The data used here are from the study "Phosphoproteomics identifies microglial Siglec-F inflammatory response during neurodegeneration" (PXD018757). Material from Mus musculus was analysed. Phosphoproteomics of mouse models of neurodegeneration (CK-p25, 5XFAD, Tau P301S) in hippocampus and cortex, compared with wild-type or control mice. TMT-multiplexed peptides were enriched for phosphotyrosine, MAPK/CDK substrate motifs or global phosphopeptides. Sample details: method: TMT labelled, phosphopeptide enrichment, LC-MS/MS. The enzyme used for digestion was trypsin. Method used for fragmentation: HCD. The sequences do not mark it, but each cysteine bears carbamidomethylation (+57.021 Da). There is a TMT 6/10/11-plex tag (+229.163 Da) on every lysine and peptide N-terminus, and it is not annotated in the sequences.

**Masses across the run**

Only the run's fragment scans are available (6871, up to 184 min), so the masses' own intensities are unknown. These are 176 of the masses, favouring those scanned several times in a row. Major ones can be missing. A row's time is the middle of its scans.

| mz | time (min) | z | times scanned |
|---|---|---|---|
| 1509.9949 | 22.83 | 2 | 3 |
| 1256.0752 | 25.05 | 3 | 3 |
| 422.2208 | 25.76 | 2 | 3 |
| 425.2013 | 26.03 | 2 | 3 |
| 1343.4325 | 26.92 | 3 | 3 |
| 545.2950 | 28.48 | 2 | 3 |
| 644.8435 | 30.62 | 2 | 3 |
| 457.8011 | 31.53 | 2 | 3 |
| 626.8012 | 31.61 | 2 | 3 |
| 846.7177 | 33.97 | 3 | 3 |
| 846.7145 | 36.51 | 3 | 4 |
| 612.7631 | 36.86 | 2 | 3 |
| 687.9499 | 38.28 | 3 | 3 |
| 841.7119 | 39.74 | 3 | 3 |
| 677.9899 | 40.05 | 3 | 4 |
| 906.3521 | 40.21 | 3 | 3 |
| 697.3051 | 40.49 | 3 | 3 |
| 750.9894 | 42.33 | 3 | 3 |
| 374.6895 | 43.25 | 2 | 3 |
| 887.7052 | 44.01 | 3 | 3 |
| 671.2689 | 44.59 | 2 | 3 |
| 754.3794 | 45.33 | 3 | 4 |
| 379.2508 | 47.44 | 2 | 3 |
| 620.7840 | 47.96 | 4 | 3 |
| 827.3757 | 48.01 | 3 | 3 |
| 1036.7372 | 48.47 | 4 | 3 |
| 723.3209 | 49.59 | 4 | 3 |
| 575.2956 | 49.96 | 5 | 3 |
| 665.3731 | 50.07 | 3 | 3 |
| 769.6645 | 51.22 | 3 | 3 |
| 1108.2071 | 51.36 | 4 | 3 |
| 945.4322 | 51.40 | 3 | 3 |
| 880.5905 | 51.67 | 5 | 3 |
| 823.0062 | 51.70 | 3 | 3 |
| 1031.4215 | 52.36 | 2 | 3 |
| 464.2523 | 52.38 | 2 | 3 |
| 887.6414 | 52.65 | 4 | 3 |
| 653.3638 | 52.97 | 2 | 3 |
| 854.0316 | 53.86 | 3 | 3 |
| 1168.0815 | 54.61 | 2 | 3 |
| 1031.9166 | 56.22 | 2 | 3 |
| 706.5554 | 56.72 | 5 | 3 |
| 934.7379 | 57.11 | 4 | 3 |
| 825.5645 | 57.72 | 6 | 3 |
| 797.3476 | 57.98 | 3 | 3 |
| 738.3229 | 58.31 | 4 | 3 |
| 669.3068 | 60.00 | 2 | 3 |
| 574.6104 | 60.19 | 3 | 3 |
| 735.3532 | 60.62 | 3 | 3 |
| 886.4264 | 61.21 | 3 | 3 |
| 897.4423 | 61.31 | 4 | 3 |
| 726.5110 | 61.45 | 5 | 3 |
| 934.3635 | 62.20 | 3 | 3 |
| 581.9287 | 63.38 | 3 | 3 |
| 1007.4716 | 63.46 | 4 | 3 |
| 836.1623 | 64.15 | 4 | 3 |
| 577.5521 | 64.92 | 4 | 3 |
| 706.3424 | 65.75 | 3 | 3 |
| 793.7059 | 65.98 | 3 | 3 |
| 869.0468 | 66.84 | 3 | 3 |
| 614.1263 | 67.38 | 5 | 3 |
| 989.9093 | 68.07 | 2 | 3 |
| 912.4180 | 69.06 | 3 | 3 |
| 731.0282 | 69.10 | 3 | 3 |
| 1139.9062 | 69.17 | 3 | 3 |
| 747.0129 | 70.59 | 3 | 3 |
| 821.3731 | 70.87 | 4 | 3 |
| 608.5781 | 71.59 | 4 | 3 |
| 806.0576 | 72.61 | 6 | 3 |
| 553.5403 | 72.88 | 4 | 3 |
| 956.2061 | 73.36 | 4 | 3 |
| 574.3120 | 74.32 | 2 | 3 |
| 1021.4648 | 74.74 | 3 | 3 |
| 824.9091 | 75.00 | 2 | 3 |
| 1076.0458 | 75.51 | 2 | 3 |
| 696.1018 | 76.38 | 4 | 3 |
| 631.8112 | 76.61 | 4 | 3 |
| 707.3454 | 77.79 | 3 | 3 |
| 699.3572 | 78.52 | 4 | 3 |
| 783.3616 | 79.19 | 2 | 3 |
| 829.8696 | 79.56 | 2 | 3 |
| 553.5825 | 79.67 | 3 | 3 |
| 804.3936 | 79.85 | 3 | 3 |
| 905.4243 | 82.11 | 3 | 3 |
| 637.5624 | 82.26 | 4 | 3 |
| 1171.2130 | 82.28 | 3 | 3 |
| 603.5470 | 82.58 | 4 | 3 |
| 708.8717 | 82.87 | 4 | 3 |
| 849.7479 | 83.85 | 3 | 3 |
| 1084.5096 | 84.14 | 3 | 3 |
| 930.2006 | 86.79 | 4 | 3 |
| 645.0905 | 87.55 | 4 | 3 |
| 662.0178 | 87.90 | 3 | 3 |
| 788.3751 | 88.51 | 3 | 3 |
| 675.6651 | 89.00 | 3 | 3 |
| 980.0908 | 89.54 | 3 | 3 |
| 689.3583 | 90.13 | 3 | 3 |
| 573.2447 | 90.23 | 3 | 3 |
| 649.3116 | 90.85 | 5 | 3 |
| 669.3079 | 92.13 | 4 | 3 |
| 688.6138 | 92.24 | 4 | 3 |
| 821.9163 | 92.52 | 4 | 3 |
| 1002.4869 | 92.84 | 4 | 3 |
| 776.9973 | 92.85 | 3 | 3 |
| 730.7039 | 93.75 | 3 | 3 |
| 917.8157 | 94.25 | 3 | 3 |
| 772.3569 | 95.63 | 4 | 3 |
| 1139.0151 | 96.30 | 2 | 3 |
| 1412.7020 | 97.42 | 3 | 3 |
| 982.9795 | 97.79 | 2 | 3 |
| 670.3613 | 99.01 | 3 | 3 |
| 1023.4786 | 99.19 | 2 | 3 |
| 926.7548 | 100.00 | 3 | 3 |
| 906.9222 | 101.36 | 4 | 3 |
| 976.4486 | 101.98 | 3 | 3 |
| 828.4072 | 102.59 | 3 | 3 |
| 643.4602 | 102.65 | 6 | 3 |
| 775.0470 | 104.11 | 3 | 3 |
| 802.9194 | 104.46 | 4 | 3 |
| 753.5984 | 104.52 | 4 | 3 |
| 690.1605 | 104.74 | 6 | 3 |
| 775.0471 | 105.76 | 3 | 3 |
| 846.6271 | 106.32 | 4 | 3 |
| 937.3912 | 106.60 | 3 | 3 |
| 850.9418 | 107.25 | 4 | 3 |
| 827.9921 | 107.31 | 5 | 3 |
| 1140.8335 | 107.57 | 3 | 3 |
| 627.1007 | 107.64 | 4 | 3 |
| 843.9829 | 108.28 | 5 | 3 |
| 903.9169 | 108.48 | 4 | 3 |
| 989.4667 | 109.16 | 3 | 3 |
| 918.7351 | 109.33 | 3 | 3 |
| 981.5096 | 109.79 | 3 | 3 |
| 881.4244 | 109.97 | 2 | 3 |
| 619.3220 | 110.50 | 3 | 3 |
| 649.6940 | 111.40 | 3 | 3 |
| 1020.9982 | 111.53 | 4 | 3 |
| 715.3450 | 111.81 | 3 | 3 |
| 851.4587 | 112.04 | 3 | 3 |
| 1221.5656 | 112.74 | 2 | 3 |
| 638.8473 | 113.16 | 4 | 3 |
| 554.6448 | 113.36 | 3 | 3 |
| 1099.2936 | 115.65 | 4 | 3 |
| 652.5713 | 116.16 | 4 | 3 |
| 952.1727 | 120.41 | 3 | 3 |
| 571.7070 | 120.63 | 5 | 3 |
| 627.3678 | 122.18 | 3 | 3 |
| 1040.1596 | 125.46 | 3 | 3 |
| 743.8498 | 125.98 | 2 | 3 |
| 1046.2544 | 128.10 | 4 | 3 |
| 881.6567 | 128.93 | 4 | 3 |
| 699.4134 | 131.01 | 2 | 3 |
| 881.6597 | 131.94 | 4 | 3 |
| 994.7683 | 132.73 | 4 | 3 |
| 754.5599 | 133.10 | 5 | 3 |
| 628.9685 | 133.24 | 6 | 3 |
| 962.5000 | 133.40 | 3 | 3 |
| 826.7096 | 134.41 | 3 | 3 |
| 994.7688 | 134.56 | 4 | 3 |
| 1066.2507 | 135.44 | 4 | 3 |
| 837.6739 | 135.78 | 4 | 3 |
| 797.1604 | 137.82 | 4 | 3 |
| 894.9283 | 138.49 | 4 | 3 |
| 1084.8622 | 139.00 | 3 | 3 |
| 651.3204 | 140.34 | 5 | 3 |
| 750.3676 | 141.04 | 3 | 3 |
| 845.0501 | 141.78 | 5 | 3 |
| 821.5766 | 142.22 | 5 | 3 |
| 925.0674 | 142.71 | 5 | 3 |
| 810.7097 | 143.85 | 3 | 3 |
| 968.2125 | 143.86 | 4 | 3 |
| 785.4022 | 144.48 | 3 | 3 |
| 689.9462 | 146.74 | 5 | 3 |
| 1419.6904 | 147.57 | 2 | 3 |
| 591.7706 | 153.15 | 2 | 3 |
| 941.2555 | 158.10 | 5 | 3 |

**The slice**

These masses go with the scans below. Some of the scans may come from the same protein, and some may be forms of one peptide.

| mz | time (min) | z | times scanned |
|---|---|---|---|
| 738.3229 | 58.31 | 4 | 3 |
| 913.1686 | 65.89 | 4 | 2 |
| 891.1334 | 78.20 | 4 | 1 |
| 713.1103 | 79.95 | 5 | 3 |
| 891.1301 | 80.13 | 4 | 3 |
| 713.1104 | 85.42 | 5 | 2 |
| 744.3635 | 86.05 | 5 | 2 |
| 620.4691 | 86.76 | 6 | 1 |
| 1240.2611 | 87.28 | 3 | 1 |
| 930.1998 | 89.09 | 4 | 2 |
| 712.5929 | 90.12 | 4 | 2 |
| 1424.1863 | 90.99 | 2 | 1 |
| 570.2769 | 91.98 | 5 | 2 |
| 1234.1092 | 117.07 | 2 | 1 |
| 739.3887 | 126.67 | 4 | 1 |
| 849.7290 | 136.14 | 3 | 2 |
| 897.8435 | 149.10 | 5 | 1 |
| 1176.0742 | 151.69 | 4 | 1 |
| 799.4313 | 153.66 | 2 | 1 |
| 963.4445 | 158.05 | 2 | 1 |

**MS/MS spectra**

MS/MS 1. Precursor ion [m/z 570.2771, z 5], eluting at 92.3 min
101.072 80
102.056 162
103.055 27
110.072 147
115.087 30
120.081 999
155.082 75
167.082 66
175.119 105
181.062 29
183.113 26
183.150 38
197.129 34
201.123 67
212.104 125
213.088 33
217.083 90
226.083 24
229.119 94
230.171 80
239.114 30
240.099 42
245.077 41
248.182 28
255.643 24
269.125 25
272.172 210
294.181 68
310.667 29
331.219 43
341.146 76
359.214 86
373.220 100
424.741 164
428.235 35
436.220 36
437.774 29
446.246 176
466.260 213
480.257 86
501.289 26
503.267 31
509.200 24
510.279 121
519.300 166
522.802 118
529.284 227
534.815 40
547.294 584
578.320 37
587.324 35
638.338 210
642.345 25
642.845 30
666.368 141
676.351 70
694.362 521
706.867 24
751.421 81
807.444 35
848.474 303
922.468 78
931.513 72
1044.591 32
Leading candidate: ESTFLDEGPNEQEIT(+79.97)PLQHTPR
Assignment confidence: confident
Source protein: Microtubule-associated protein 1A (Map1a, Q9QYR6)
Annotated peaks:
101.072 80 imm Q
102.056 162 imm E
103.055 27 n/a
110.072 147 imm H
115.087 30 n/a
120.081 999 imm F
155.082 75 internal-GP
167.082 66 n/a
175.119 105 y1
181.062 29 n/a
183.113 26 n/a
183.150 38 n/a
197.129 34 n/a
201.123 67 internal-LD-CO
212.104 125 internal-PN
213.088 33 n/a
217.083 90 internal-DE-CO
226.083 24 n/a
229.119 94 internal-LD
230.171 80 whole tag
239.114 30 internal-HT
240.099 42 n/a
245.077 41 internal-DE
248.182 28 n/a
255.643 24 y4 2+
269.125 25 internal-GPN
272.172 210 y2
294.181 68 n/a
310.667 29 y5-H2O 2+
331.219 43 a1
341.146 76 internal-PNE
359.214 86 b1
373.220 100 y3
424.741 164 y7 2+
428.235 35 b2-H2O
436.220 36 n/a
437.774 29 n/a
446.246 176 b2
466.260 213 y8-H3PO4 2+
480.257 86 internal-LQHT
501.289 26 n/a
503.267 31 n/a
509.200 24 n/a
510.279 121 y4
519.300 166 a3
522.802 118 y9-H3PO4 2+
529.284 227 b3-H2O
534.815 40 n/a
547.294 584 b3
578.320 37 n/a
587.324 35 y10-H3PO4 2+
638.338 210 y5
642.345 25 n/a
642.845 30 n/a
666.368 141 a4
676.351 70 b4-H2O
694.362 521 b4
706.867 24 n/a
751.421 81 y6
807.444 35 b5
848.474 303 y7
922.468 78 b6
931.513 72 y8-H3PO4
1044.591 32 y9-H3PO4

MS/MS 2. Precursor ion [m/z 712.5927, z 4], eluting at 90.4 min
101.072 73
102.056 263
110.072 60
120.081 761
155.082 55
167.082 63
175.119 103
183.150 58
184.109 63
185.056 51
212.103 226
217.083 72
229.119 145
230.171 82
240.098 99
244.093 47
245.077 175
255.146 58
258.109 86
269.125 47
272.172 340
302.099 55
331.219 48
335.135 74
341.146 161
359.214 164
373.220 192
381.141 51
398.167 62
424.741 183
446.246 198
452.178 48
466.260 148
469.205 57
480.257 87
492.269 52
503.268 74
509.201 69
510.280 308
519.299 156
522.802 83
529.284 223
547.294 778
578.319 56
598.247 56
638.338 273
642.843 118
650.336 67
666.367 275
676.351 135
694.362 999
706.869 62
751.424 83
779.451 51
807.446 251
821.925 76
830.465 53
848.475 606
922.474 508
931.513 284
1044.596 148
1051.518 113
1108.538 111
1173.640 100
Same neutral mass as scan 1, at another charge, but 2 min earlier. Shared peaks include that scan's y1, y2, y3, y4, y5, y6, y7 and y7 2+.
Leading candidate: ESTFLDEGPNEQEIT(+79.97)PLQHTPR
Assignment confidence: confident
Source protein: Microtubule-associated protein 1A (Map1a, Q9QYR6)
Annotated peaks:
101.072 73 imm Q
102.056 263 imm E
110.072 60 imm H
120.081 761 imm F
155.082 55 internal-GP
167.082 63 n/a
175.119 103 y1
183.150 58 n/a
184.109 63 internal-PN-CO
185.056 51 n/a
212.103 226 internal-PN
217.083 72 internal-DE-CO
229.119 145 internal-LD
230.171 82 whole tag
240.098 99 internal-EQ-H2O
244.093 47 internal-NE
245.077 175 internal-DE
255.146 58 y2-NH3
258.109 86 internal-EQ
269.125 47 internal-GPN
272.172 340 y2
302.099 55 internal-DEG
331.219 48 a1
335.135 74 n/a
341.146 161 internal-PNE
359.214 164 b1
373.220 192 y3
381.141 51 n/a
398.167 62 internal-EGPN
424.741 183 y7 2+
446.246 198 b2
452.178 48 n/a
466.260 148 y8-H3PO4 2+
469.205 57 internal-PNEQ
480.257 87 internal-LQHT
492.269 52 y4-H2O
503.268 74 n/a
509.201 69 n/a
510.280 308 y4
519.299 156 a3
522.802 83 y9-H3PO4 2+
529.284 223 b3-H2O
547.294 778 b3
578.319 56 n/a
598.247 56 internal-PNEQE
638.338 273 y5
642.843 118 n/a
650.336 67 n/a
666.367 275 a4
676.351 135 b4-H2O
694.362 999 b4
706.869 62 n/a
751.424 83 y6
779.451 51 a5
807.446 251 b5
821.925 76 n/a
830.465 53 y7-H2O
848.475 606 y7
922.474 508 b6
931.513 284 y8-H3PO4
1044.596 148 y9-H3PO4
1051.518 113 b7
1108.538 111 b8
1173.640 100 y10-H3PO4

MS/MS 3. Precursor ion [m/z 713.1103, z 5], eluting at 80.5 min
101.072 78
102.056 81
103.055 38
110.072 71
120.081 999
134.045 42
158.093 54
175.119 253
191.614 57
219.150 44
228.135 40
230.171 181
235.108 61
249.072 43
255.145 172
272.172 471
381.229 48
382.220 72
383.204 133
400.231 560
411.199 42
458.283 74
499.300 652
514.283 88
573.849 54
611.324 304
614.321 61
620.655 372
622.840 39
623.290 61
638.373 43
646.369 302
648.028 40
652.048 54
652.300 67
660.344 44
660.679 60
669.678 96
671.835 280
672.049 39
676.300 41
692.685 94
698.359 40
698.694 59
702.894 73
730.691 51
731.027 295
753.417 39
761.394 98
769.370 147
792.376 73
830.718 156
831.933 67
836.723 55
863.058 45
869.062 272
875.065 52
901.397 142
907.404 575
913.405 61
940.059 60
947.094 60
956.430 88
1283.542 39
Leading candidate: VEFRHEAEDCKFS(+79.97)DDS(+79.97)DDDFVQPR
Assignment confidence: confident
Source protein: Transcription intermediary factor 1-alpha (Trim24, Q64127)
Annotated peaks:
101.072 78 imm Q
102.056 81 imm E
103.055 38 n/a
110.072 71 imm H
120.081 999 imm F
134.045 42 n/a
158.093 54 y1-NH3
175.119 253 y1
191.614 57 n/a
219.150 44 n/a
228.135 40 internal-VQ
230.171 181 whole tag
235.108 61 n/a
249.072 43 n/a
255.145 172 y2-NH3
272.172 471 y2
381.229 48 b4 2+
382.220 72 y3-H2O
383.204 133 y3-NH3
400.231 560 y3
411.199 42 n/a
458.283 74 b2
499.300 652 y4
514.283 88 b6 2+
573.849 54 n/a
611.324 304 n/a
614.321 61 b8 2+
620.655 372 b11 3+
622.840 39 n/a
623.290 61 n/a
638.373 43 n/a
646.369 302 y5
648.028 40 n/a
652.048 54 n/a
652.300 67 n/a
660.344 44 n/a
660.679 60 n/a
669.678 96 b12 3+
671.835 280 b9 2+
672.049 39 n/a
676.300 41 n/a
692.685 94 n/a
698.359 40 n/a
698.694 59 n/a
702.894 73 n/a
730.691 51 n/a
731.027 295 n/a
753.417 39 n/a
761.394 98 y6
769.370 147 n/a
792.376 73 n/a
830.718 156 n/a
831.933 67 n/a
836.723 55 n/a
863.058 45 n/a
869.062 272 n/a
875.065 52 n/a
901.397 142 n/a
907.404 575 n/a
913.405 61 n/a
940.059 60 n/a
947.094 60 n/a
956.430 88 n/a
1283.542 39 n/a

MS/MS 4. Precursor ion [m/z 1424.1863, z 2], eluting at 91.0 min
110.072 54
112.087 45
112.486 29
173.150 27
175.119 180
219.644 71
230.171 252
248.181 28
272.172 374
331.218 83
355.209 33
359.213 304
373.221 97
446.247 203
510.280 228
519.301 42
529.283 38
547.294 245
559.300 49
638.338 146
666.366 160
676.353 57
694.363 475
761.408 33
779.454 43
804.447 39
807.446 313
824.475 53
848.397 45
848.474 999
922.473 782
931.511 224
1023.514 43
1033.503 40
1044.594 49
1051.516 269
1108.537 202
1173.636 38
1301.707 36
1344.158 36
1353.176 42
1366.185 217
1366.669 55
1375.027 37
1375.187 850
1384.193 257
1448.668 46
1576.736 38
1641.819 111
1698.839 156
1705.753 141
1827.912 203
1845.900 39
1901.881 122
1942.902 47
The same neutral mass as scan 1, at another charge. The peaks in common include scan 1's b5, b6, y1, y2, y3, y4, y5 and y7.
Leading candidate: ESTFLDEGPNEQEIT(+79.97)PLQHTPR
Assignment confidence: confident
Source protein: Microtubule-associated protein 1A (Map1a, Q9QYR6)
Annotated peaks:
110.072 54 imm H
112.087 45 imm R-NH3
112.486 29 n/a
173.150 27 n/a
175.119 180 y1
219.644 71 n/a
230.171 252 whole tag
248.181 28 n/a
272.172 374 y2
331.218 83 a1
355.209 33 y3-H2O
359.213 304 b1
373.221 97 y3
446.247 203 b2
510.280 228 y4
519.301 42 a3
529.283 38 b3-H2O
547.294 245 b3
559.300 49 n/a
638.338 146 y5
666.366 160 a4
676.353 57 b4-H2O
694.363 475 b4
761.408 33 n/a
779.454 43 a5
804.447 39 n/a
807.446 313 b5
824.475 53 n/a
848.397 45 n/a
848.474 999 y7
922.473 782 b6
931.511 224 y8-H3PO4
1023.514 43 a7
1033.503 40 b7-H2O
1044.594 49 y9-H3PO4
1051.516 269 b7
1108.537 202 b8
1173.636 38 y10-H3PO4
1301.707 36 y11-H3PO4
1344.158 36 n/a
1353.176 42 n/a
1366.185 217 n/a
1366.669 55 n/a
1375.027 37 n/a
1375.187 850 precursor-H3PO4 2+
1384.193 257 n/a
1448.668 46 b11
1576.736 38 b12
1641.819 111 n/a
1698.839 156 n/a
1705.753 141 n/a
1827.912 203 y16-H3PO4
1845.900 39 n/a
1901.881 122 n/a
1942.902 47 n/a

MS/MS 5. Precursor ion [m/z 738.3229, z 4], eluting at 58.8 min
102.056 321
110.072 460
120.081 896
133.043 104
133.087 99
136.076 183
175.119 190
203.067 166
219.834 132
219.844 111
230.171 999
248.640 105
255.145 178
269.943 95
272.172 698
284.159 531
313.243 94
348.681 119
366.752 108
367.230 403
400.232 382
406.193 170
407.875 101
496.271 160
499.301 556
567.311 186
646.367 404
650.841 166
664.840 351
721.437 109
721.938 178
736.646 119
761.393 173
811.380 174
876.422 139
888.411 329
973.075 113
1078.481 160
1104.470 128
Compared with scan 3, the neutral mass is about 611.25 Da lighter. Shared peaks include that scan's y1, y2, y3, y4, y5 and y6.
Leading candidate: HEAEDCKFS(+79.97)DDSDDDFVQPR
Assignment confidence: probable
Source protein: Transcription intermediary factor 1-alpha (Trim24, Q64127)
Annotated peaks:
102.056 321 imm E
110.072 460 imm H
120.081 896 imm F
133.043 104 imm C(cam)
133.087 99 n/a
136.076 183 n/a
175.119 190 y1
203.067 166 internal-DS
219.834 132 n/a
219.844 111 n/a
230.171 999 whole tag
248.640 105 b2 2+
255.145 178 y2-NH3
269.943 95 n/a
272.172 698 y2
284.159 531 b3 2+
313.243 94 n/a
348.681 119 b4 2+
366.752 108 n/a
367.230 403 b1
400.232 382 y3
406.193 170 b5 2+
407.875 101 n/a
496.271 160 b2
499.301 556 y4
567.311 186 b3
646.367 404 y5
650.841 166 n/a
664.840 351 b7 2+
721.437 109 n/a
721.938 178 n/a
736.646 119 n/a
761.393 173 y6
811.380 174 b5
876.422 139 y7
888.411 329 n/a
973.075 113 n/a
1078.481 160 y9
1104.470 128 n/a

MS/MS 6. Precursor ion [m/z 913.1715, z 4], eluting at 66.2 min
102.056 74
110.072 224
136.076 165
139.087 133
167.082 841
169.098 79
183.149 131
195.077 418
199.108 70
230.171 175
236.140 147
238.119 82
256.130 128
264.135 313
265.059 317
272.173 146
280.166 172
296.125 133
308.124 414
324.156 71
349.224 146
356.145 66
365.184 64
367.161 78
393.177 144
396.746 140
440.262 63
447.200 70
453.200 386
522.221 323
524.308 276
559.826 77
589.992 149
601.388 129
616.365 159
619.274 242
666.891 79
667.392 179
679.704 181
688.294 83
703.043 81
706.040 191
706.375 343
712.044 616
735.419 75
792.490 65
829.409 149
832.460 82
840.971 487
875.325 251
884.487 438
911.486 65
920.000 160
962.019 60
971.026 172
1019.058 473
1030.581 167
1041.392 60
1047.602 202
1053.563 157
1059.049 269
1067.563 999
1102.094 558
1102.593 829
Leading candidate: none found

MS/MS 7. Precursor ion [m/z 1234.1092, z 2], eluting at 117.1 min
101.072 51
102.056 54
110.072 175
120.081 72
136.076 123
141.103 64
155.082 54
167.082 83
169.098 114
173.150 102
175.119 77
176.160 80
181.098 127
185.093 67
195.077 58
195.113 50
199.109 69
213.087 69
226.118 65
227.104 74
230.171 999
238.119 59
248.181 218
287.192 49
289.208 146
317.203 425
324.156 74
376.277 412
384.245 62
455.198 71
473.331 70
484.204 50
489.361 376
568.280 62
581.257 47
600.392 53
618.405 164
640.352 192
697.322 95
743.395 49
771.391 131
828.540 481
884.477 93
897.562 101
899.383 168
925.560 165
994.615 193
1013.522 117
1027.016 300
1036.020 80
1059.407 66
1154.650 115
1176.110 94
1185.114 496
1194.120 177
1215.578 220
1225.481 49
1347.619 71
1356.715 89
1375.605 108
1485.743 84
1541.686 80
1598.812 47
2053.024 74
Leading candidate: SPPEMLESDCPS(+79.97)PLELK
Assignment confidence: confident
Source protein: Dual specificity calcium/calmodulin-dependent 3',5'-cyclic nucleotide phosphodiesterase 1B (Pde1b, Q01065)
Annotated peaks:
101.072 51 n/a
102.056 54 imm E
110.072 175 n/a
120.081 72 n/a
136.076 123 n/a
141.103 64 n/a
155.082 54 n/a
167.082 83 n/a
169.098 114 n/a
173.150 102 n/a
175.119 77 n/a
176.160 80 n/a
181.098 127 n/a
185.093 67 n/a
195.077 58 n/a
195.113 50 internal-PP
199.109 69 internal-PE-CO
213.087 69 n/a
226.118 65 n/a
227.104 74 internal-PE
230.171 999 whole tag
238.119 59 n/a
248.181 218 n/a
287.192 49 n/a
289.208 146 a1
317.203 425 b1
324.156 74 internal-PPE
376.277 412 y1
384.245 62 n/a
455.198 71 internal-PPEM
473.331 70 n/a
484.204 50 n/a
489.361 376 y2
568.280 62 internal-PPEML
581.257 47 n/a
600.392 53 y3-H2O
618.405 164 y3
640.352 192 b4
697.322 95 internal-PPEMLE
743.395 49 a5
771.391 131 b5
828.540 481 y5
884.477 93 b6
897.562 101 y6-H3PO4
899.383 168 n/a
925.560 165 n/a
994.615 193 y7-H3PO4
1013.522 117 b7
1027.016 300 y16-H3PO4 2+
1036.020 80 n/a
1059.407 66 n/a
1154.650 115 y8-H3PO4
1176.110 94 n/a
1185.114 496 precursor-H3PO4 2+
1194.120 177 n/a
1215.578 220 b9
1225.481 49 n/a
1347.619 71 a10
1356.715 89 y10-H3PO4
1375.605 108 b10
1485.743 84 y11-H3PO4
1541.686 80 b12-H3PO4
1598.812 47 n/a
2053.024 74 y16-H3PO4

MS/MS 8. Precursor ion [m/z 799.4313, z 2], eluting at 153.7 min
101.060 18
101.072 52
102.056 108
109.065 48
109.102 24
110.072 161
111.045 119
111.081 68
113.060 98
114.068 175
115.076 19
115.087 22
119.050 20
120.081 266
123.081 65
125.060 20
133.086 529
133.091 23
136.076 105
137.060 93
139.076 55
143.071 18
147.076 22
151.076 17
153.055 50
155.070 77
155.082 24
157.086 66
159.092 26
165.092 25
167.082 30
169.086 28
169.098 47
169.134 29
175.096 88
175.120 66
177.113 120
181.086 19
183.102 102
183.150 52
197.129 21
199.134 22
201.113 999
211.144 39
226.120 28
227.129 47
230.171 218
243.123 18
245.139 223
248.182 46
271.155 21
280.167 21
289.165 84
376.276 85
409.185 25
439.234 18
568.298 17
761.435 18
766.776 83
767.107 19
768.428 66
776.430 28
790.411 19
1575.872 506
Leading candidate: unassigned

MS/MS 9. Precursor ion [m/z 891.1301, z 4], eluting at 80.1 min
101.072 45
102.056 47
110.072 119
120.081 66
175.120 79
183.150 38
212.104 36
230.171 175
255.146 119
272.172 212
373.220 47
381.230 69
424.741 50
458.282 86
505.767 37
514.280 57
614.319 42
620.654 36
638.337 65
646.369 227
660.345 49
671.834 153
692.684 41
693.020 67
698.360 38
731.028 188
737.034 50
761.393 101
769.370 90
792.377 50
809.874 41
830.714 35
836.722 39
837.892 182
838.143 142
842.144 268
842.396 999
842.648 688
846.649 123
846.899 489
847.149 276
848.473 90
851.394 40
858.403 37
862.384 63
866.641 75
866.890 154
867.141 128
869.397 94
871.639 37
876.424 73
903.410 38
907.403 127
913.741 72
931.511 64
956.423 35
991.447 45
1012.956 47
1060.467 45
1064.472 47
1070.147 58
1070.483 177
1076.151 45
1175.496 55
The same neutral mass as scan 3, in a different charge state and at about the same time. Shared peaks include scan 3's b6 2+, b8 2+, b9 2+, b11 3+, y1, y2, y5 and y6.
Leading candidate: VEFRHEAEDCKFS(+79.97)DDS(+79.97)DDDFVQPR
Assignment confidence: confident
Source protein: Transcription intermediary factor 1-alpha (Trim24, Q64127)
Annotated peaks:
101.072 45 imm Q
102.056 47 imm E
110.072 119 imm H
120.081 66 imm F
175.120 79 y1
183.150 38 n/a
212.104 36 n/a
230.171 175 whole tag
255.146 119 y2-NH3
272.172 212 y2
373.220 47 n/a
381.230 69 b4 2+
424.741 50 n/a
458.282 86 b2
505.767 37 b6-NH3 2+
514.280 57 b6 2+
614.319 42 b8 2+
620.654 36 b11 3+
638.337 65 n/a
646.369 227 y5
660.345 49 n/a
671.834 153 b9 2+
692.684 41 n/a
693.020 67 n/a
698.360 38 n/a
731.028 188 n/a
737.034 50 n/a
761.393 101 y6
769.370 90 n/a
792.377 50 n/a
809.874 41 n/a
830.714 35 n/a
836.722 39 n/a
837.892 182 n/a
838.143 142 n/a
842.144 268 n/a
842.396 999 n/a
842.648 688 n/a
846.649 123 n/a
846.899 489 n/a
847.149 276 n/a
848.473 90 n/a
851.394 40 n/a
858.403 37 y7-H2O
862.384 63 n/a
866.641 75 precursor-H3PO4 4+
866.890 154 precursor-H3PO4 4+ 13C
867.141 128 precursor-H3PO4 4+ 13C2
869.397 94 n/a
871.639 37 n/a
876.424 73 y7
903.410 38 n/a
907.403 127 n/a
913.741 72 n/a
931.511 64 n/a
956.423 35 n/a
991.447 45 y8
1012.956 47 n/a
1060.467 45 y9-H3PO4
1064.472 47 n/a
1070.147 58 n/a
1070.483 177 n/a
1076.151 45 n/a
1175.496 55 y10-H3PO4

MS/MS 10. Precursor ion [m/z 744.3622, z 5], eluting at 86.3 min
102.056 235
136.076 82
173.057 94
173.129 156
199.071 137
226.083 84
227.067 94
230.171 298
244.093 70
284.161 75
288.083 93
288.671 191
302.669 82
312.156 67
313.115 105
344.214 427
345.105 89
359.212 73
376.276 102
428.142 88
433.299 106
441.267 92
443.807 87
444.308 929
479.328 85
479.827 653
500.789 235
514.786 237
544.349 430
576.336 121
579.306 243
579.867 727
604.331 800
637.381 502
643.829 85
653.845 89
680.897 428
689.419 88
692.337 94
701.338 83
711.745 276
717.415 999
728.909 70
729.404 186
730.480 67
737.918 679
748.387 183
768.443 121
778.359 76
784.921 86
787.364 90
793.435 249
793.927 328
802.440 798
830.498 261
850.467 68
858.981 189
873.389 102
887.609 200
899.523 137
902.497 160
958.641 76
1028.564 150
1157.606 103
Leading candidate: NPYLLS(+79.97)EEEDGDGDASIENSDAEAPKGK
Assignment confidence: confident
Source protein: Ribosome quality control complex subunit NEMF (Nemf, Q8CCP0)
Annotated peaks:
102.056 235 imm E
136.076 82 imm Y
173.057 94 internal-DG
173.129 156 n/a
199.071 137 n/a
226.083 84 internal-EN-H2O
227.067 94 n/a
230.171 298 whole tag
244.093 70 internal-EN
284.161 75 n/a
288.083 93 internal-DGD
288.671 191 n/a
302.669 82 n/a
312.156 67 n/a
313.115 105 n/a
344.214 427 b1
345.105 89 internal-DGDG
359.212 73 n/a
376.276 102 y1
428.142 88 n/a
433.299 106 y2
441.267 92 b2
443.807 87 n/a
444.308 929 y4 2+
479.328 85 n/a
479.827 653 y5 2+
500.789 235 n/a
514.786 237 n/a
544.349 430 y6 2+
576.336 121 a3
579.306 243 n/a
579.867 727 y7 2+
604.331 800 b3
637.381 502 y8 2+
643.829 85 n/a
653.845 89 n/a
680.897 428 y9 2+
689.419 88 a4
692.337 94 n/a
701.338 83 n/a
711.745 276 n/a
717.415 999 b4
728.909 70 y10-H2O 2+
729.404 186 y10-NH3 2+
730.480 67 n/a
737.918 679 y10 2+
748.387 183 n/a
768.443 121 n/a
778.359 76 n/a
784.921 86 n/a
787.364 90 n/a
793.435 249 y11-H2O 2+
793.927 328 y11-NH3 2+
802.440 798 y11 2+
830.498 261 b5
850.467 68 y12-NH3 2+
858.981 189 y12 2+
873.389 102 n/a
887.609 200 y4
899.523 137 b6-H3PO4
902.497 160 y13 2+
958.641 76 y5
1028.564 150 b7-H3PO4
1157.606 103 b8-H3PO4

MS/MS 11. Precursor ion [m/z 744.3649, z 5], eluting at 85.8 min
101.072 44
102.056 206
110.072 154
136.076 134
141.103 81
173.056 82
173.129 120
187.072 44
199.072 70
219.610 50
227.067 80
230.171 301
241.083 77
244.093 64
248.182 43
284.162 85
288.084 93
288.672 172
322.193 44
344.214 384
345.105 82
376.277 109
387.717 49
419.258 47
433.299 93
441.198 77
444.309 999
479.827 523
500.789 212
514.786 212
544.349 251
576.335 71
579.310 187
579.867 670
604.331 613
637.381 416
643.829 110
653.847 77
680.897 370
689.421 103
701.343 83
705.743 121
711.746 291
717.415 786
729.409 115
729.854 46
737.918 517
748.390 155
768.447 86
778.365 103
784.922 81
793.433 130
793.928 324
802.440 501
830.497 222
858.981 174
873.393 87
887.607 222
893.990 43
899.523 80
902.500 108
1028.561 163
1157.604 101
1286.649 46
Same precursor as scan 10. Shared peaks include that scan's y6 2+, y7 2+, y8 2+, y9 2+, y10 2+, y11 2+, y12 2+ and y13 2+.
Leading candidate: NPYLLS(+79.97)EEEDGDGDASIENSDAEAPKGK
Assignment confidence: confident
Source protein: Ribosome quality control complex subunit NEMF (Nemf, Q8CCP0)
Annotated peaks:
101.072 44 n/a
102.056 206 imm E
110.072 154 n/a
136.076 134 imm Y
141.103 81 n/a
173.056 82 internal-DG
173.129 120 n/a
187.072 44 internal-DA
199.072 70 n/a
219.610 50 n/a
227.067 80 n/a
230.171 301 whole tag
241.083 77 n/a
244.093 64 internal-EN
248.182 43 n/a
284.162 85 n/a
288.084 93 internal-DGD
288.672 172 n/a
322.193 44 n/a
344.214 384 b1
345.105 82 internal-DGDG
376.277 109 y1
387.717 49 n/a
419.258 47 n/a
433.299 93 y2
441.198 77 n/a
444.309 999 y4 2+
479.827 523 y5 2+
500.789 212 n/a
514.786 212 n/a
544.349 251 y6 2+
576.335 71 a3
579.310 187 n/a
579.867 670 y7 2+
604.331 613 b3
637.381 416 y8 2+
643.829 110 n/a
653.847 77 n/a
680.897 370 y9 2+
689.421 103 a4
701.343 83 n/a
705.743 121 n/a
711.746 291 n/a
717.415 786 b4
729.409 115 y10-NH3 2+
729.854 46 n/a
737.918 517 y10 2+
748.390 155 n/a
768.447 86 n/a
778.365 103 n/a
784.922 81 n/a
793.433 130 y11-H2O 2+
793.928 324 y11-NH3 2+
802.440 501 y11 2+
830.497 222 b5
858.981 174 y12 2+
873.393 87 n/a
887.607 222 y4
893.990 43 y13-NH3 2+
899.523 80 b6-H3PO4
902.500 108 y13 2+
1028.561 163 b7-H3PO4
1157.604 101 b8-H3PO4
1286.649 46 b9-H3PO4

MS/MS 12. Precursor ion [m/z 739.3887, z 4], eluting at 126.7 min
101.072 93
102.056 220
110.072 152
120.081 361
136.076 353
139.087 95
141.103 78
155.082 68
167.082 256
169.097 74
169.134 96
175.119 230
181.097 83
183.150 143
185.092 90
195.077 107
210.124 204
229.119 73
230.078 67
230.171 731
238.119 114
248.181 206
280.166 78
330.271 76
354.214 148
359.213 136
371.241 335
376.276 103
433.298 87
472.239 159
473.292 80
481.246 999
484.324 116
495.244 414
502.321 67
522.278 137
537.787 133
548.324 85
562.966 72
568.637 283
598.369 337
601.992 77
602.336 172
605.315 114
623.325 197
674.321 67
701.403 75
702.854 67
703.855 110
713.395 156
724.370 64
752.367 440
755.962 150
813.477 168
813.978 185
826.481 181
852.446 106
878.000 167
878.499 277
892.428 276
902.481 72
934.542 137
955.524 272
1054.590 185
Leading candidate: EYTEAS(+79.97)PLEDKVVELDNIPVR
Assignment confidence: confident
Source protein: Intermembrane lipid transfer protein VPS13A (Vps13a, Q5H8C4)
Annotated peaks:
101.072 93 n/a
102.056 220 imm E
110.072 152 n/a
120.081 361 n/a
136.076 353 imm Y
139.087 95 n/a
141.103 78 n/a
155.082 68 n/a
167.082 256 n/a
169.097 74 n/a
169.134 96 n/a
175.119 230 y1
181.097 83 n/a
183.150 143 n/a
185.092 90 n/a
195.077 107 n/a
210.124 204 n/a
229.119 73 n/a
230.078 67 n/a
230.171 731 whole tag
238.119 114 n/a
248.181 206 n/a
280.166 78 n/a
330.271 76 n/a
354.214 148 y3-NH3
359.213 136 b1
371.241 335 y3
376.276 103 n/a
433.298 87 n/a
472.239 159 n/a
473.292 80 n/a
481.246 999 n/a
484.324 116 y4
495.244 414 n/a
502.321 67 n/a
522.278 137 b2
537.787 133 n/a
548.324 85 n/a
562.966 72 n/a
568.637 283 n/a
598.369 337 y5
601.992 77 n/a
602.336 172 internal-EDK
605.315 114 b3-H2O
623.325 197 b3
674.321 67 n/a
701.403 75 internal-EDKV
702.854 67 n/a
703.855 110 n/a
713.395 156 y6
724.370 64 a4
752.367 440 b4
755.962 150 y11 2+
813.477 168 y12 2+
813.978 185 y12 2+ 13C
826.481 181 y7
852.446 106 b11-H3PO4 2+
878.000 167 y13 2+
878.499 277 y13 2+ 13C
892.428 276 b6-H3PO4
902.481 72 n/a
934.542 137 y14 2+
955.524 272 y8
1054.590 185 y9

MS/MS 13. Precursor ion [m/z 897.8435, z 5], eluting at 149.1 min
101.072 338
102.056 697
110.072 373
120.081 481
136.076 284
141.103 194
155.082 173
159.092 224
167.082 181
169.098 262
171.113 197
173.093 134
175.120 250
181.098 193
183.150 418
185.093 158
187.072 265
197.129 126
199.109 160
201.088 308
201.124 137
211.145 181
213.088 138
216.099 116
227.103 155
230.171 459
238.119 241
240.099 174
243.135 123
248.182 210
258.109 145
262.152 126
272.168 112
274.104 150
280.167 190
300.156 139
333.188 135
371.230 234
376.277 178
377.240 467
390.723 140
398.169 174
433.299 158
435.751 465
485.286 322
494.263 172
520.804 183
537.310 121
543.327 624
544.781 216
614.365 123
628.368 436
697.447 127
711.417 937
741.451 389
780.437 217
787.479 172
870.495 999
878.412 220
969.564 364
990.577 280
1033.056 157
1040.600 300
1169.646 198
Leading candidate: FPPGLEVAEQSSGELGPGNEPAAHSLWDLT(+79.97)PLS(+79.97)PAPLASR picked at isotope +1
Assignment confidence: possible
Could also be: FPPGLEVAEQS(+79.97)SGELGPGNEPAAHSLWDLTPLS(+79.97)PAPLASR picked at isotope +1, unlikely; FPPGLEVAEQSS(+79.97)GELGPGNEPAAHSLWDLTPLS(+79.97)PAPLASR picked at isotope +1, unlikely; FPPGLEVAEQSSGELGPGNEPAAHS(+79.97)LWDLTPLS(+79.97)PAPLASR picked at isotope +1, unlikely
Source protein: Microtubule-associated protein 1A (Map1a, Q9QYR6)
Annotated peaks (best match):
101.072 338 imm Q
102.056 697 imm E
110.072 373 imm H
120.081 481 imm F
136.076 284 n/a
141.103 194 internal-PA-CO
155.082 173 internal-PG
159.092 224 imm W
167.082 181 n/a
169.098 262 internal-PA
171.113 197 internal-GL
173.093 134 internal-AE-CO
175.120 250 y1
181.098 193 n/a
183.150 418 internal-PL-CO
185.093 158 n/a
187.072 265 internal-GE
197.129 126 n/a
199.109 160 internal-EP-CO
201.088 308 internal-AE
201.124 137 internal-SL
211.145 181 internal-PL
213.088 138 n/a
216.099 116 internal-QS
227.103 155 internal-EP
230.171 459 whole tag
238.119 241 n/a
240.099 174 internal-EQ-H2O
243.135 123 internal-LE
248.182 210 n/a
258.109 145 internal-EQ
262.152 126 y2
272.168 112 y5 2+
274.104 150 internal-SGE
280.167 190 n/a
300.156 139 internal-GLE
333.188 135 y3
371.230 234 n/a
376.277 178 n/a
377.240 467 b1
390.723 140 y8-H3PO4 2+
398.169 174 internal-PGNE
433.299 158 n/a
435.751 465 n/a
485.286 322 n/a
494.263 172 internal-PPGLE
520.804 183 n/a
537.310 121 n/a
543.327 624 y5
544.781 216 y10 2+
614.365 123 y6
628.368 436 b4
697.447 127 n/a
711.417 937 y7
741.451 389 b5
780.437 217 y8-H3PO4
787.479 172 n/a
870.495 999 b6
878.412 220 y8
969.564 364 b7
990.577 280 y10-H3PO4
1033.056 157 n/a
1040.600 300 b8
1169.646 198 b9

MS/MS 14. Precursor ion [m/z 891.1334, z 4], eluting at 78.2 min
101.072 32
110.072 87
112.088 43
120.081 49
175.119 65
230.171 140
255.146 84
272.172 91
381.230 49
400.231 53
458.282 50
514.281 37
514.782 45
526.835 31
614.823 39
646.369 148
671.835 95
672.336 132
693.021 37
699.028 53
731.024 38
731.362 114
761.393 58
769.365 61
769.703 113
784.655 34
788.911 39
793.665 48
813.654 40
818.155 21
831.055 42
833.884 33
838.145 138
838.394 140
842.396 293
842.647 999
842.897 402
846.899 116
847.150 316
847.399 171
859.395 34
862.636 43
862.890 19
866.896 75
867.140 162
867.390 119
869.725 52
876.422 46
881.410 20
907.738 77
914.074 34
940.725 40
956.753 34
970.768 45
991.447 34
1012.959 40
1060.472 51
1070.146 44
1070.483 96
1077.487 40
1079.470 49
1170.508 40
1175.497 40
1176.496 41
Same neutral mass as scan 3, in a different charge state, but 2 min earlier. The peaks in common include scan 3's b4 2+, b6 2+, b9 2+, y1, y2, y3, y5 and y6.
Leading candidate: VEFRHEAEDCKFS(+79.97)DDS(+79.97)DDDFVQPR
Assignment confidence: confident
Source protein: Transcription intermediary factor 1-alpha (Trim24, Q64127)
Annotated peaks:
101.072 32 imm Q
110.072 87 imm H
112.088 43 imm R-NH3
120.081 49 imm F
175.119 65 y1
230.171 140 whole tag
255.146 84 y2-NH3
272.172 91 y2
381.230 49 b4 2+
400.231 53 y3
458.282 50 b2
514.281 37 b6 2+
514.782 45 b6 2+ 13C
526.835 31 n/a
614.823 39 n/a
646.369 148 y5
671.835 95 b9 2+
672.336 132 b9 2+ 13C
693.021 37 n/a
699.028 53 n/a
731.024 38 n/a
731.362 114 n/a
761.393 58 y6
769.365 61 n/a
769.703 113 n/a
784.655 34 n/a
788.911 39 n/a
793.665 48 n/a
813.654 40 n/a
818.155 21 n/a
831.055 42 n/a
833.884 33 n/a
838.145 138 n/a
838.394 140 n/a
842.396 293 n/a
842.647 999 n/a
842.897 402 n/a
846.899 116 n/a
847.150 316 n/a
847.399 171 n/a
859.395 34 y7-NH3
862.636 43 n/a
862.890 19 n/a
866.896 75 n/a
867.140 162 n/a
867.390 119 n/a
869.725 52 n/a
876.422 46 y7
881.410 20 n/a
907.738 77 n/a
914.074 34 n/a
940.725 40 n/a
956.753 34 n/a
970.768 45 n/a
991.447 34 y8
1012.959 40 n/a
1060.472 51 y9-H3PO4
1070.146 44 n/a
1070.483 96 n/a
1077.487 40 n/a
1079.470 49 n/a
1170.508 40 n/a
1175.497 40 y10-H3PO4
1176.496 41 y10-H3PO4 13C

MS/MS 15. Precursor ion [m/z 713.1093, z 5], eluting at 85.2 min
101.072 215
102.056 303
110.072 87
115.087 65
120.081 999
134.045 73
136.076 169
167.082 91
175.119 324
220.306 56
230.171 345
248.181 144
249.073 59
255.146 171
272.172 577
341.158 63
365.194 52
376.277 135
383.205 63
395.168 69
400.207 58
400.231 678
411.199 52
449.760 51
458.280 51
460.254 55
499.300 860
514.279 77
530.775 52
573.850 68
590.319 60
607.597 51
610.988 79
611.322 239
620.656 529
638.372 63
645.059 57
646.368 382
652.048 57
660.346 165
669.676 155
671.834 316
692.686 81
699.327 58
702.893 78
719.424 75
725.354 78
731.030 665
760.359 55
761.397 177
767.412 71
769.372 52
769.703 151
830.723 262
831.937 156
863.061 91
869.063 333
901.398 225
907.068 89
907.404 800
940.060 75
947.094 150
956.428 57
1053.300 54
Same precursor as scan 3, but 5 min later. Shared peaks include that scan's b11 3+, b12 3+, y1, y2, y3, y4, y5 and y6.
Leading candidate: VEFRHEAEDCKFS(+79.97)DDS(+79.97)DDDFVQPR
Assignment confidence: confident
Source protein: Transcription intermediary factor 1-alpha (Trim24, Q64127)
Annotated peaks:
101.072 215 imm Q
102.056 303 imm E
110.072 87 imm H
115.087 65 n/a
120.081 999 imm F
134.045 73 n/a
136.076 169 n/a
167.082 91 n/a
175.119 324 y1
220.306 56 n/a
230.171 345 whole tag
248.181 144 n/a
249.073 59 n/a
255.146 171 y2-NH3
272.172 577 y2
341.158 63 n/a
365.194 52 n/a
376.277 135 n/a
383.205 63 y3-NH3
395.168 69 n/a
400.207 58 n/a
400.231 678 y3
411.199 52 n/a
449.760 51 b5 2+
458.280 51 b2
460.254 55 n/a
499.300 860 y4
514.279 77 b6 2+
530.775 52 n/a
573.850 68 n/a
590.319 60 n/a
607.597 51 n/a
610.988 79 n/a
611.322 239 n/a
620.656 529 b11 3+
638.372 63 n/a
645.059 57 n/a
646.368 382 y5
652.048 57 n/a
660.346 165 n/a
669.676 155 b12 3+
671.834 316 b9 2+
692.686 81 n/a
699.327 58 n/a
702.893 78 n/a
719.424 75 n/a
725.354 78 n/a
731.030 665 n/a
760.359 55 n/a
761.397 177 y6
767.412 71 n/a
769.372 52 n/a
769.703 151 n/a
830.723 262 n/a
831.937 156 n/a
863.061 91 n/a
869.063 333 n/a
901.398 225 n/a
907.068 89 n/a
907.404 800 n/a
940.060 75 n/a
947.094 150 n/a
956.428 57 n/a
1053.300 54 n/a

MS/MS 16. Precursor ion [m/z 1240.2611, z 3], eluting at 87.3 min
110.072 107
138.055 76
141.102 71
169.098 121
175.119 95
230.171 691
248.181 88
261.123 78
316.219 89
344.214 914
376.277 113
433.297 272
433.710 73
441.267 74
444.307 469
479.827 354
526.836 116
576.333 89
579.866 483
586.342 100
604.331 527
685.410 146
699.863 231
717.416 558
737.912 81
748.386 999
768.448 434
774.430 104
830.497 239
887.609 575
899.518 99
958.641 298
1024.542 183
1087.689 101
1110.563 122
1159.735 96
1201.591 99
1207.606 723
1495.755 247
Against scan 11, the neutral mass is about 0.97 Da heavier. Shared peaks include scan 11's b4, b5, y1, y2, y4, y4 2+, y5 2+ and y7 2+.
Leading candidate: NPYLLS(+79.97)EEEDGDGDASIEN(+0.98)SDAEAPKGK
Assignment confidence: likely
Could also be: NPYLLS(+79.97)EEEDGDGDASIENSDAEAPKGK picked at isotope +1, unlikely
Source protein: Ribosome quality control complex subunit NEMF (Nemf, Q8CCP0)
Annotated peaks (best match):
110.072 107 n/a
138.055 76 n/a
141.102 71 internal-AP-CO
169.098 121 internal-AP
175.119 95 n/a
230.171 691 whole tag
248.181 88 n/a
261.123 78 internal-PY
316.219 89 a1
344.214 914 b1
376.277 113 y1
433.297 272 y2
433.710 73 n/a
441.267 74 b2
444.307 469 y4 2+
479.827 354 y5 2+
526.836 116 n/a
576.333 89 a3
579.866 483 y7 2+
586.342 100 n/a
604.331 527 b3
685.410 146 n/a
699.863 231 n/a
717.416 558 b4
737.912 81 n/a
748.386 999 n/a
768.448 434 n/a
774.430 104 n/a
830.497 239 b5
887.609 575 y4
899.518 99 b6-H3PO4
958.641 298 y5
1024.542 183 y16 2+
1087.689 101 y6
1110.563 122 y18 2+
1159.735 96 n/a
1201.591 99 n/a
1207.606 723 precursor-H3PO4 3+
1495.755 247 n/a

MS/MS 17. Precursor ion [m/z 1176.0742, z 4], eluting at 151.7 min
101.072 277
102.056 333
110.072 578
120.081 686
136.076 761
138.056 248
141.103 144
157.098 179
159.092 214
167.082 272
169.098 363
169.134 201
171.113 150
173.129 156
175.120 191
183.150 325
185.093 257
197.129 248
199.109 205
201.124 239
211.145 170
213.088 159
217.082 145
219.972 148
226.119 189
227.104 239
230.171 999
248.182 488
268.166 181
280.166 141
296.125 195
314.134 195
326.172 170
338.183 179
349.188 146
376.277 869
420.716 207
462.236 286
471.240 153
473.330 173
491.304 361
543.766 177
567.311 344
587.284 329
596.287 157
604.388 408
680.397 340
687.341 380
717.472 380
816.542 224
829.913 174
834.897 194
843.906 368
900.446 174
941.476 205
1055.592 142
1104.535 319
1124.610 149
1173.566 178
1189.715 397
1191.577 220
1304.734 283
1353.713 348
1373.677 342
Leading candidate: no reliable match

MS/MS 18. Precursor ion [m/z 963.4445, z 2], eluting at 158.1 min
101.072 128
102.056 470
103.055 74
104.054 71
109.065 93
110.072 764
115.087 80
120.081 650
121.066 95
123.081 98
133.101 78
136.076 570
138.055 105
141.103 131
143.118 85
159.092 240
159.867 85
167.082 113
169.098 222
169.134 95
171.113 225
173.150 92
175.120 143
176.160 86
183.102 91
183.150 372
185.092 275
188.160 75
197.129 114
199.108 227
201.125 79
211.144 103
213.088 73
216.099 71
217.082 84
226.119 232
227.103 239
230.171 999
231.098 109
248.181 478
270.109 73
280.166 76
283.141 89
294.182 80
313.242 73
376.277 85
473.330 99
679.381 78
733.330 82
Leading candidate: unidentified

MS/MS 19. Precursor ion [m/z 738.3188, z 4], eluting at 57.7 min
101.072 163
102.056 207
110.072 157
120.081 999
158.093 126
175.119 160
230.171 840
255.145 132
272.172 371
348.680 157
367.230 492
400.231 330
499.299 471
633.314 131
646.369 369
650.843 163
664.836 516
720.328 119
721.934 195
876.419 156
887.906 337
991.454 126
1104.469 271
Same precursor as scan 5. The peaks in common include that scan's b4 2+, b7 2+, y1, y2, y3, y4, y5 and y7.
Leading candidate: HEAEDCKFS(+79.97)DDSDDDFVQPR
Assignment confidence: likely
Could also be: HEAEDCKFSDDS(+79.97)DDDFVQPR, unlikely
Source protein: Transcription intermediary factor 1-alpha (Trim24, Q64127)
Annotated peaks (best match):
101.072 163 imm Q
102.056 207 imm E
110.072 157 imm H
120.081 999 imm F
158.093 126 y1-NH3
175.119 160 y1
230.171 840 whole tag
255.145 132 y2-NH3
272.172 371 y2
348.680 157 b4 2+
367.230 492 b1
400.231 330 y3
499.299 471 y4
633.314 131 n/a
646.369 369 y5
650.843 163 n/a
664.836 516 b7 2+
720.328 119 n/a
721.934 195 n/a
876.419 156 y7
887.906 337 b11-H3PO4 2+
991.454 126 y8
1104.469 271 n/a

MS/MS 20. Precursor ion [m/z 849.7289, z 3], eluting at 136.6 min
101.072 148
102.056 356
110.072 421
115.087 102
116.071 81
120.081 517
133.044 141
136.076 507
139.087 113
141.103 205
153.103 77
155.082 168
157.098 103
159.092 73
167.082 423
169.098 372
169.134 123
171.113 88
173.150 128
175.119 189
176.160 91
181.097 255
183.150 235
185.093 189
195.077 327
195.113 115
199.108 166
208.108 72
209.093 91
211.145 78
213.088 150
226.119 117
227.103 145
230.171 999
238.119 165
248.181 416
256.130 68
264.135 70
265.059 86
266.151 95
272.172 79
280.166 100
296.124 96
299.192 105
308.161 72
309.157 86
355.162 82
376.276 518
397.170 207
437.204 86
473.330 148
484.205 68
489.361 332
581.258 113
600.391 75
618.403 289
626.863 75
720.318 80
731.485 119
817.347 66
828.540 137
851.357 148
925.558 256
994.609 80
Against scan 7, the neutral mass is about 79.96 Da heavier. Shared peaks include that scan's y1, y2, y3 and y5. Shifted by that mass: that scan's b1 to 397.17, b4 to 720.32, b5 to 851.36.
Leading candidate: S(+79.97)PPEMLESDCPS(+79.97)PLELK
Assignment confidence: likely
Could also be: S(+79.97)PPEMLES(+79.97)DCPSPLELK, unlikely
Source protein: Dual specificity calcium/calmodulin-dependent 3',5'-cyclic nucleotide phosphodiesterase 1B (Pde1b, Q01065)
Annotated peaks (best match):
101.072 148 n/a
102.056 356 imm E
110.072 421 n/a
115.087 102 n/a
116.071 81 n/a
120.081 517 n/a
133.044 141 imm C(cam)
136.076 507 n/a
139.087 113 n/a
141.103 205 n/a
153.103 77 n/a
155.082 168 n/a
157.098 103 n/a
159.092 73 n/a
167.082 423 n/a
169.098 372 n/a
169.134 123 n/a
171.113 88 n/a
173.150 128 n/a
175.119 189 n/a
176.160 91 n/a
181.097 255 n/a
183.150 235 n/a
185.093 189 n/a
195.077 327 n/a
195.113 115 n/a
199.108 166 n/a
208.108 72 n/a
209.093 91 n/a
211.145 78 n/a
213.088 150 n/a
226.119 117 n/a
227.103 145 n/a
230.171 999 whole tag
238.119 165 n/a
248.181 416 n/a
256.130 68 n/a
264.135 70 n/a
265.059 86 n/a
266.151 95 n/a
272.172 79 n/a
280.166 100 n/a
296.124 96 n/a
299.192 105 n/a
308.161 72 n/a
309.157 86 n/a
355.162 82 n/a
376.276 518 y1
397.170 207 b1
437.204 86 n/a
473.330 148 n/a
484.205 68 n/a
489.361 332 y2
581.258 113 n/a
600.391 75 y3-H2O
618.403 289 y3
626.863 75 n/a
720.318 80 b4
731.485 119 y4
817.347 66 n/a
828.540 137 y5
851.357 148 b5
925.558 256 n/a
994.609 80 y7-H3PO4

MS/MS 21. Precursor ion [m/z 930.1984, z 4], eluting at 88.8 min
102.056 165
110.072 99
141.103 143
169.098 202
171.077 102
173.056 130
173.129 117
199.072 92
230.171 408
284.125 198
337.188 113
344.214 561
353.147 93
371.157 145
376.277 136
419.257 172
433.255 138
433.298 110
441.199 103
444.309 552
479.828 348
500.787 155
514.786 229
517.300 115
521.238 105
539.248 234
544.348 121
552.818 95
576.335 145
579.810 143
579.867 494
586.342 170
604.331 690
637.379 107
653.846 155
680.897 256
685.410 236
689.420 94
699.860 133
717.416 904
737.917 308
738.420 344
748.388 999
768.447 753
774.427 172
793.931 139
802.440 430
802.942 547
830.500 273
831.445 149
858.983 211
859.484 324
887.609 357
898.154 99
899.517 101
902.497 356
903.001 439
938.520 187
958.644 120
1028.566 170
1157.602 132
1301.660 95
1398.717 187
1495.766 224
The same neutral mass as scan 10, in a different charge state, but 2 min later. Shared peaks include scan 10's y6 2+, y7 2+, y8 2+, y9 2+, y10 2+, y11 2+, y12 2+ and y13 2+.
Leading candidate: NPYLLS(+79.97)EEEDGDGDASIENSDAEAPKGK
Assignment confidence: confident
Source protein: Ribosome quality control complex subunit NEMF (Nemf, Q8CCP0)
Annotated peaks:
102.056 165 imm E
110.072 99 n/a
141.103 143 internal-AP-CO
169.098 202 internal-AP
171.077 102 n/a
173.056 130 internal-DG
173.129 117 n/a
199.072 92 n/a
230.171 408 whole tag
284.125 198 n/a
337.188 113 n/a
344.214 561 b1
353.147 93 n/a
371.157 145 n/a
376.277 136 y1
419.257 172 n/a
433.255 138 n/a
433.298 110 y2
441.199 103 n/a
444.309 552 y4 2+
479.828 348 y5 2+
500.787 155 n/a
514.786 229 n/a
517.300 115 n/a
521.238 105 n/a
539.248 234 n/a
544.348 121 y6 2+
552.818 95 n/a
576.335 145 a3
579.810 143 n/a
579.867 494 y7 2+
586.342 170 n/a
604.331 690 b3
637.379 107 y8 2+
653.846 155 n/a
680.897 256 y9 2+
685.410 236 n/a
689.420 94 a4
699.860 133 n/a
717.416 904 b4
737.917 308 y10 2+
738.420 344 y10 2+ 13C
748.388 999 n/a
768.447 753 n/a
774.427 172 n/a
793.931 139 y11-NH3 2+
802.440 430 y11 2+
802.942 547 y11 2+ 13C
830.500 273 b5
831.445 149 n/a
858.983 211 y12 2+
859.484 324 y12 2+ 13C
887.609 357 y4
898.154 99 n/a
899.517 101 b6-H3PO4
902.497 356 y13 2+
903.001 439 y13 2+ 13C
938.520 187 n/a
958.644 120 y5
1028.566 170 b7-H3PO4
1157.602 132 b8-H3PO4
1301.660 95 n/a
1398.717 187 n/a
1495.766 224 n/a

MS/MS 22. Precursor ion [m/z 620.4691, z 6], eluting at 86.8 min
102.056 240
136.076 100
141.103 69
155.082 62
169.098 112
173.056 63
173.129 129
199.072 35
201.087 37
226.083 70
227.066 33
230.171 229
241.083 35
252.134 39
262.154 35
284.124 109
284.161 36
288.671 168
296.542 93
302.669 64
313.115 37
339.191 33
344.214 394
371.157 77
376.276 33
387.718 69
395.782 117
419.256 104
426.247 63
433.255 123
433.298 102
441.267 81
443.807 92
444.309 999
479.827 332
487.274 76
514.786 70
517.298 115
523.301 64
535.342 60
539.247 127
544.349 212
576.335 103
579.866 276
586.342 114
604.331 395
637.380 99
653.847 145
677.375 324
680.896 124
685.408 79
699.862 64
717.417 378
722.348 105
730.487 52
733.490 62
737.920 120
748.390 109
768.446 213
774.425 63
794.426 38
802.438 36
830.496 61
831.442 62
The same neutral mass as scan 10, in a different charge state and at about the same time. Recurring here: scan 10's y4 2+, y5 2+, y6 2+, y7 2+, y8 2+, y9 2+, y10 2+ and y11 2+.
Leading candidate: NPYLLS(+79.97)EEEDGDGDASIENSDAEAPKGK
Assignment confidence: probable
Could also be: NPYLLSEEEDGDGDAS(+79.97)IENSDAEAPKGK, unlikely
Source protein: Ribosome quality control complex subunit NEMF (Nemf, Q8CCP0)
Annotated peaks (best match):
102.056 240 imm E
136.076 100 imm Y
141.103 69 internal-AP-CO
155.082 62 n/a
169.098 112 internal-AP
173.056 63 internal-DG
173.129 129 n/a
199.072 35 n/a
201.087 37 internal-AE
226.083 70 n/a
227.066 33 n/a
230.171 229 whole tag
241.083 35 n/a
252.134 39 n/a
262.154 35 n/a
284.124 109 n/a
284.161 36 n/a
288.671 168 n/a
296.542 93 y4 3+
302.669 64 n/a
313.115 37 n/a
339.191 33 n/a
344.214 394 b1
371.157 77 n/a
376.276 33 y1
387.718 69 n/a
395.782 117 y3 2+
419.256 104 n/a
426.247 63 n/a
433.255 123 n/a
433.298 102 y2
441.267 81 b2
443.807 92 n/a
444.309 999 y4 2+
479.827 332 y5 2+
487.274 76 n/a
514.786 70 n/a
517.298 115 n/a
523.301 64 n/a
535.342 60 y6-H2O 2+
539.247 127 n/a
544.349 212 y6 2+
576.335 103 a3
579.866 276 y7 2+
586.342 114 n/a
604.331 395 b3
637.380 99 y8 2+
653.847 145 n/a
677.375 324 n/a
680.896 124 y9 2+
685.408 79 n/a
699.862 64 n/a
717.417 378 b4
722.348 105 n/a
730.487 52 n/a
733.490 62 n/a
737.920 120 y10 2+
748.390 109 n/a
768.446 213 n/a
774.425 63 n/a
794.426 38 n/a
802.438 36 y11 2+
830.496 61 b5
831.442 62 n/a

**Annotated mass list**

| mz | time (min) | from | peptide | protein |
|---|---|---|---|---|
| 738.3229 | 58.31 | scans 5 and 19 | HEAEDCKFS(+79.97)DDSDDDFVQPR | Trim24 |
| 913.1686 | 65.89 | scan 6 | no label | - |
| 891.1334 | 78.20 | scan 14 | VEFRHEAEDCKFS(+79.97)DDS(+79.97)DDDFVQPR | Trim24 |
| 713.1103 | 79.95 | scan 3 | VEFRHEAEDCKFS(+79.97)DDS(+79.97)DDDFVQPR | Trim24 |
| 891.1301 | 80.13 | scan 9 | VEFRHEAEDCKFS(+79.97)DDS(+79.97)DDDFVQPR | Trim24 |
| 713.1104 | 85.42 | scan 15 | VEFRHEAEDCKFS(+79.97)DDS(+79.97)DDDFVQPR | Trim24 |
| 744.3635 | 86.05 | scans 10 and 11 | NPYLLS(+79.97)EEEDGDGDASIENSDAEAPKGK | Nemf |
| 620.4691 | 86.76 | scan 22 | NPYLLS(+79.97)EEEDGDGDASIENSDAEAPKGK (site uncertain) | Nemf |
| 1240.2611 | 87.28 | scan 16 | NPYLLS(+79.97)EEEDGDGDASIEN(+0.98)SDAEAPKGK (uncertain) | Nemf |
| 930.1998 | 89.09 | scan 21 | NPYLLS(+79.97)EEEDGDGDASIENSDAEAPKGK | Nemf |
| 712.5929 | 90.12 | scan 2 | ESTFLDEGPNEQEIT(+79.97)PLQHTPR | Map1a |
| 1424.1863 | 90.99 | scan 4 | ESTFLDEGPNEQEIT(+79.97)PLQHTPR | Map1a |
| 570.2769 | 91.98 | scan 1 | ESTFLDEGPNEQEIT(+79.97)PLQHTPR | Map1a |
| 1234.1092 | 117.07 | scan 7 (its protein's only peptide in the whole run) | SPPEMLESDCPS(+79.97)PLELK | Pde1b (rests on one peptide) |
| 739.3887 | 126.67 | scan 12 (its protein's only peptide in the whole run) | EYTEAS(+79.97)PLEDKVVELDNIPVR | Vps13a (rests on one peptide) |
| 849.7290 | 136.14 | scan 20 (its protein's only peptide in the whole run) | S(+79.97)PPEMLESDCPS(+79.97)PLELK (site uncertain) | Pde1b (rests on one peptide) |
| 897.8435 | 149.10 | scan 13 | FPPGLEVAEQSSGELGPGNEPAAHSLWDLT(+79.97)PLS(+79.97)PAPLASR picked at isotope +1 (site uncertain) | Map1a |
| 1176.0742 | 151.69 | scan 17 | no label | - |
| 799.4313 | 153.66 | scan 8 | no label | - |
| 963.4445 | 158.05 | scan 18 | no label | - |

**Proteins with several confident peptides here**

- Scans 1, 2, 4 and 13: 2 peptides of Microtubule-associated protein 1A (Map1a, Q9QYR6). These scans cover residues 1698-1719 and 2249-2288 of its 2776 residues.
- Scans 3, 5, 9, 14, 15 and 19: 2 peptides of Transcription intermediary factor 1-alpha (Trim24, Q64127). These scans cover residues 1014-1037 of its 1051 residues.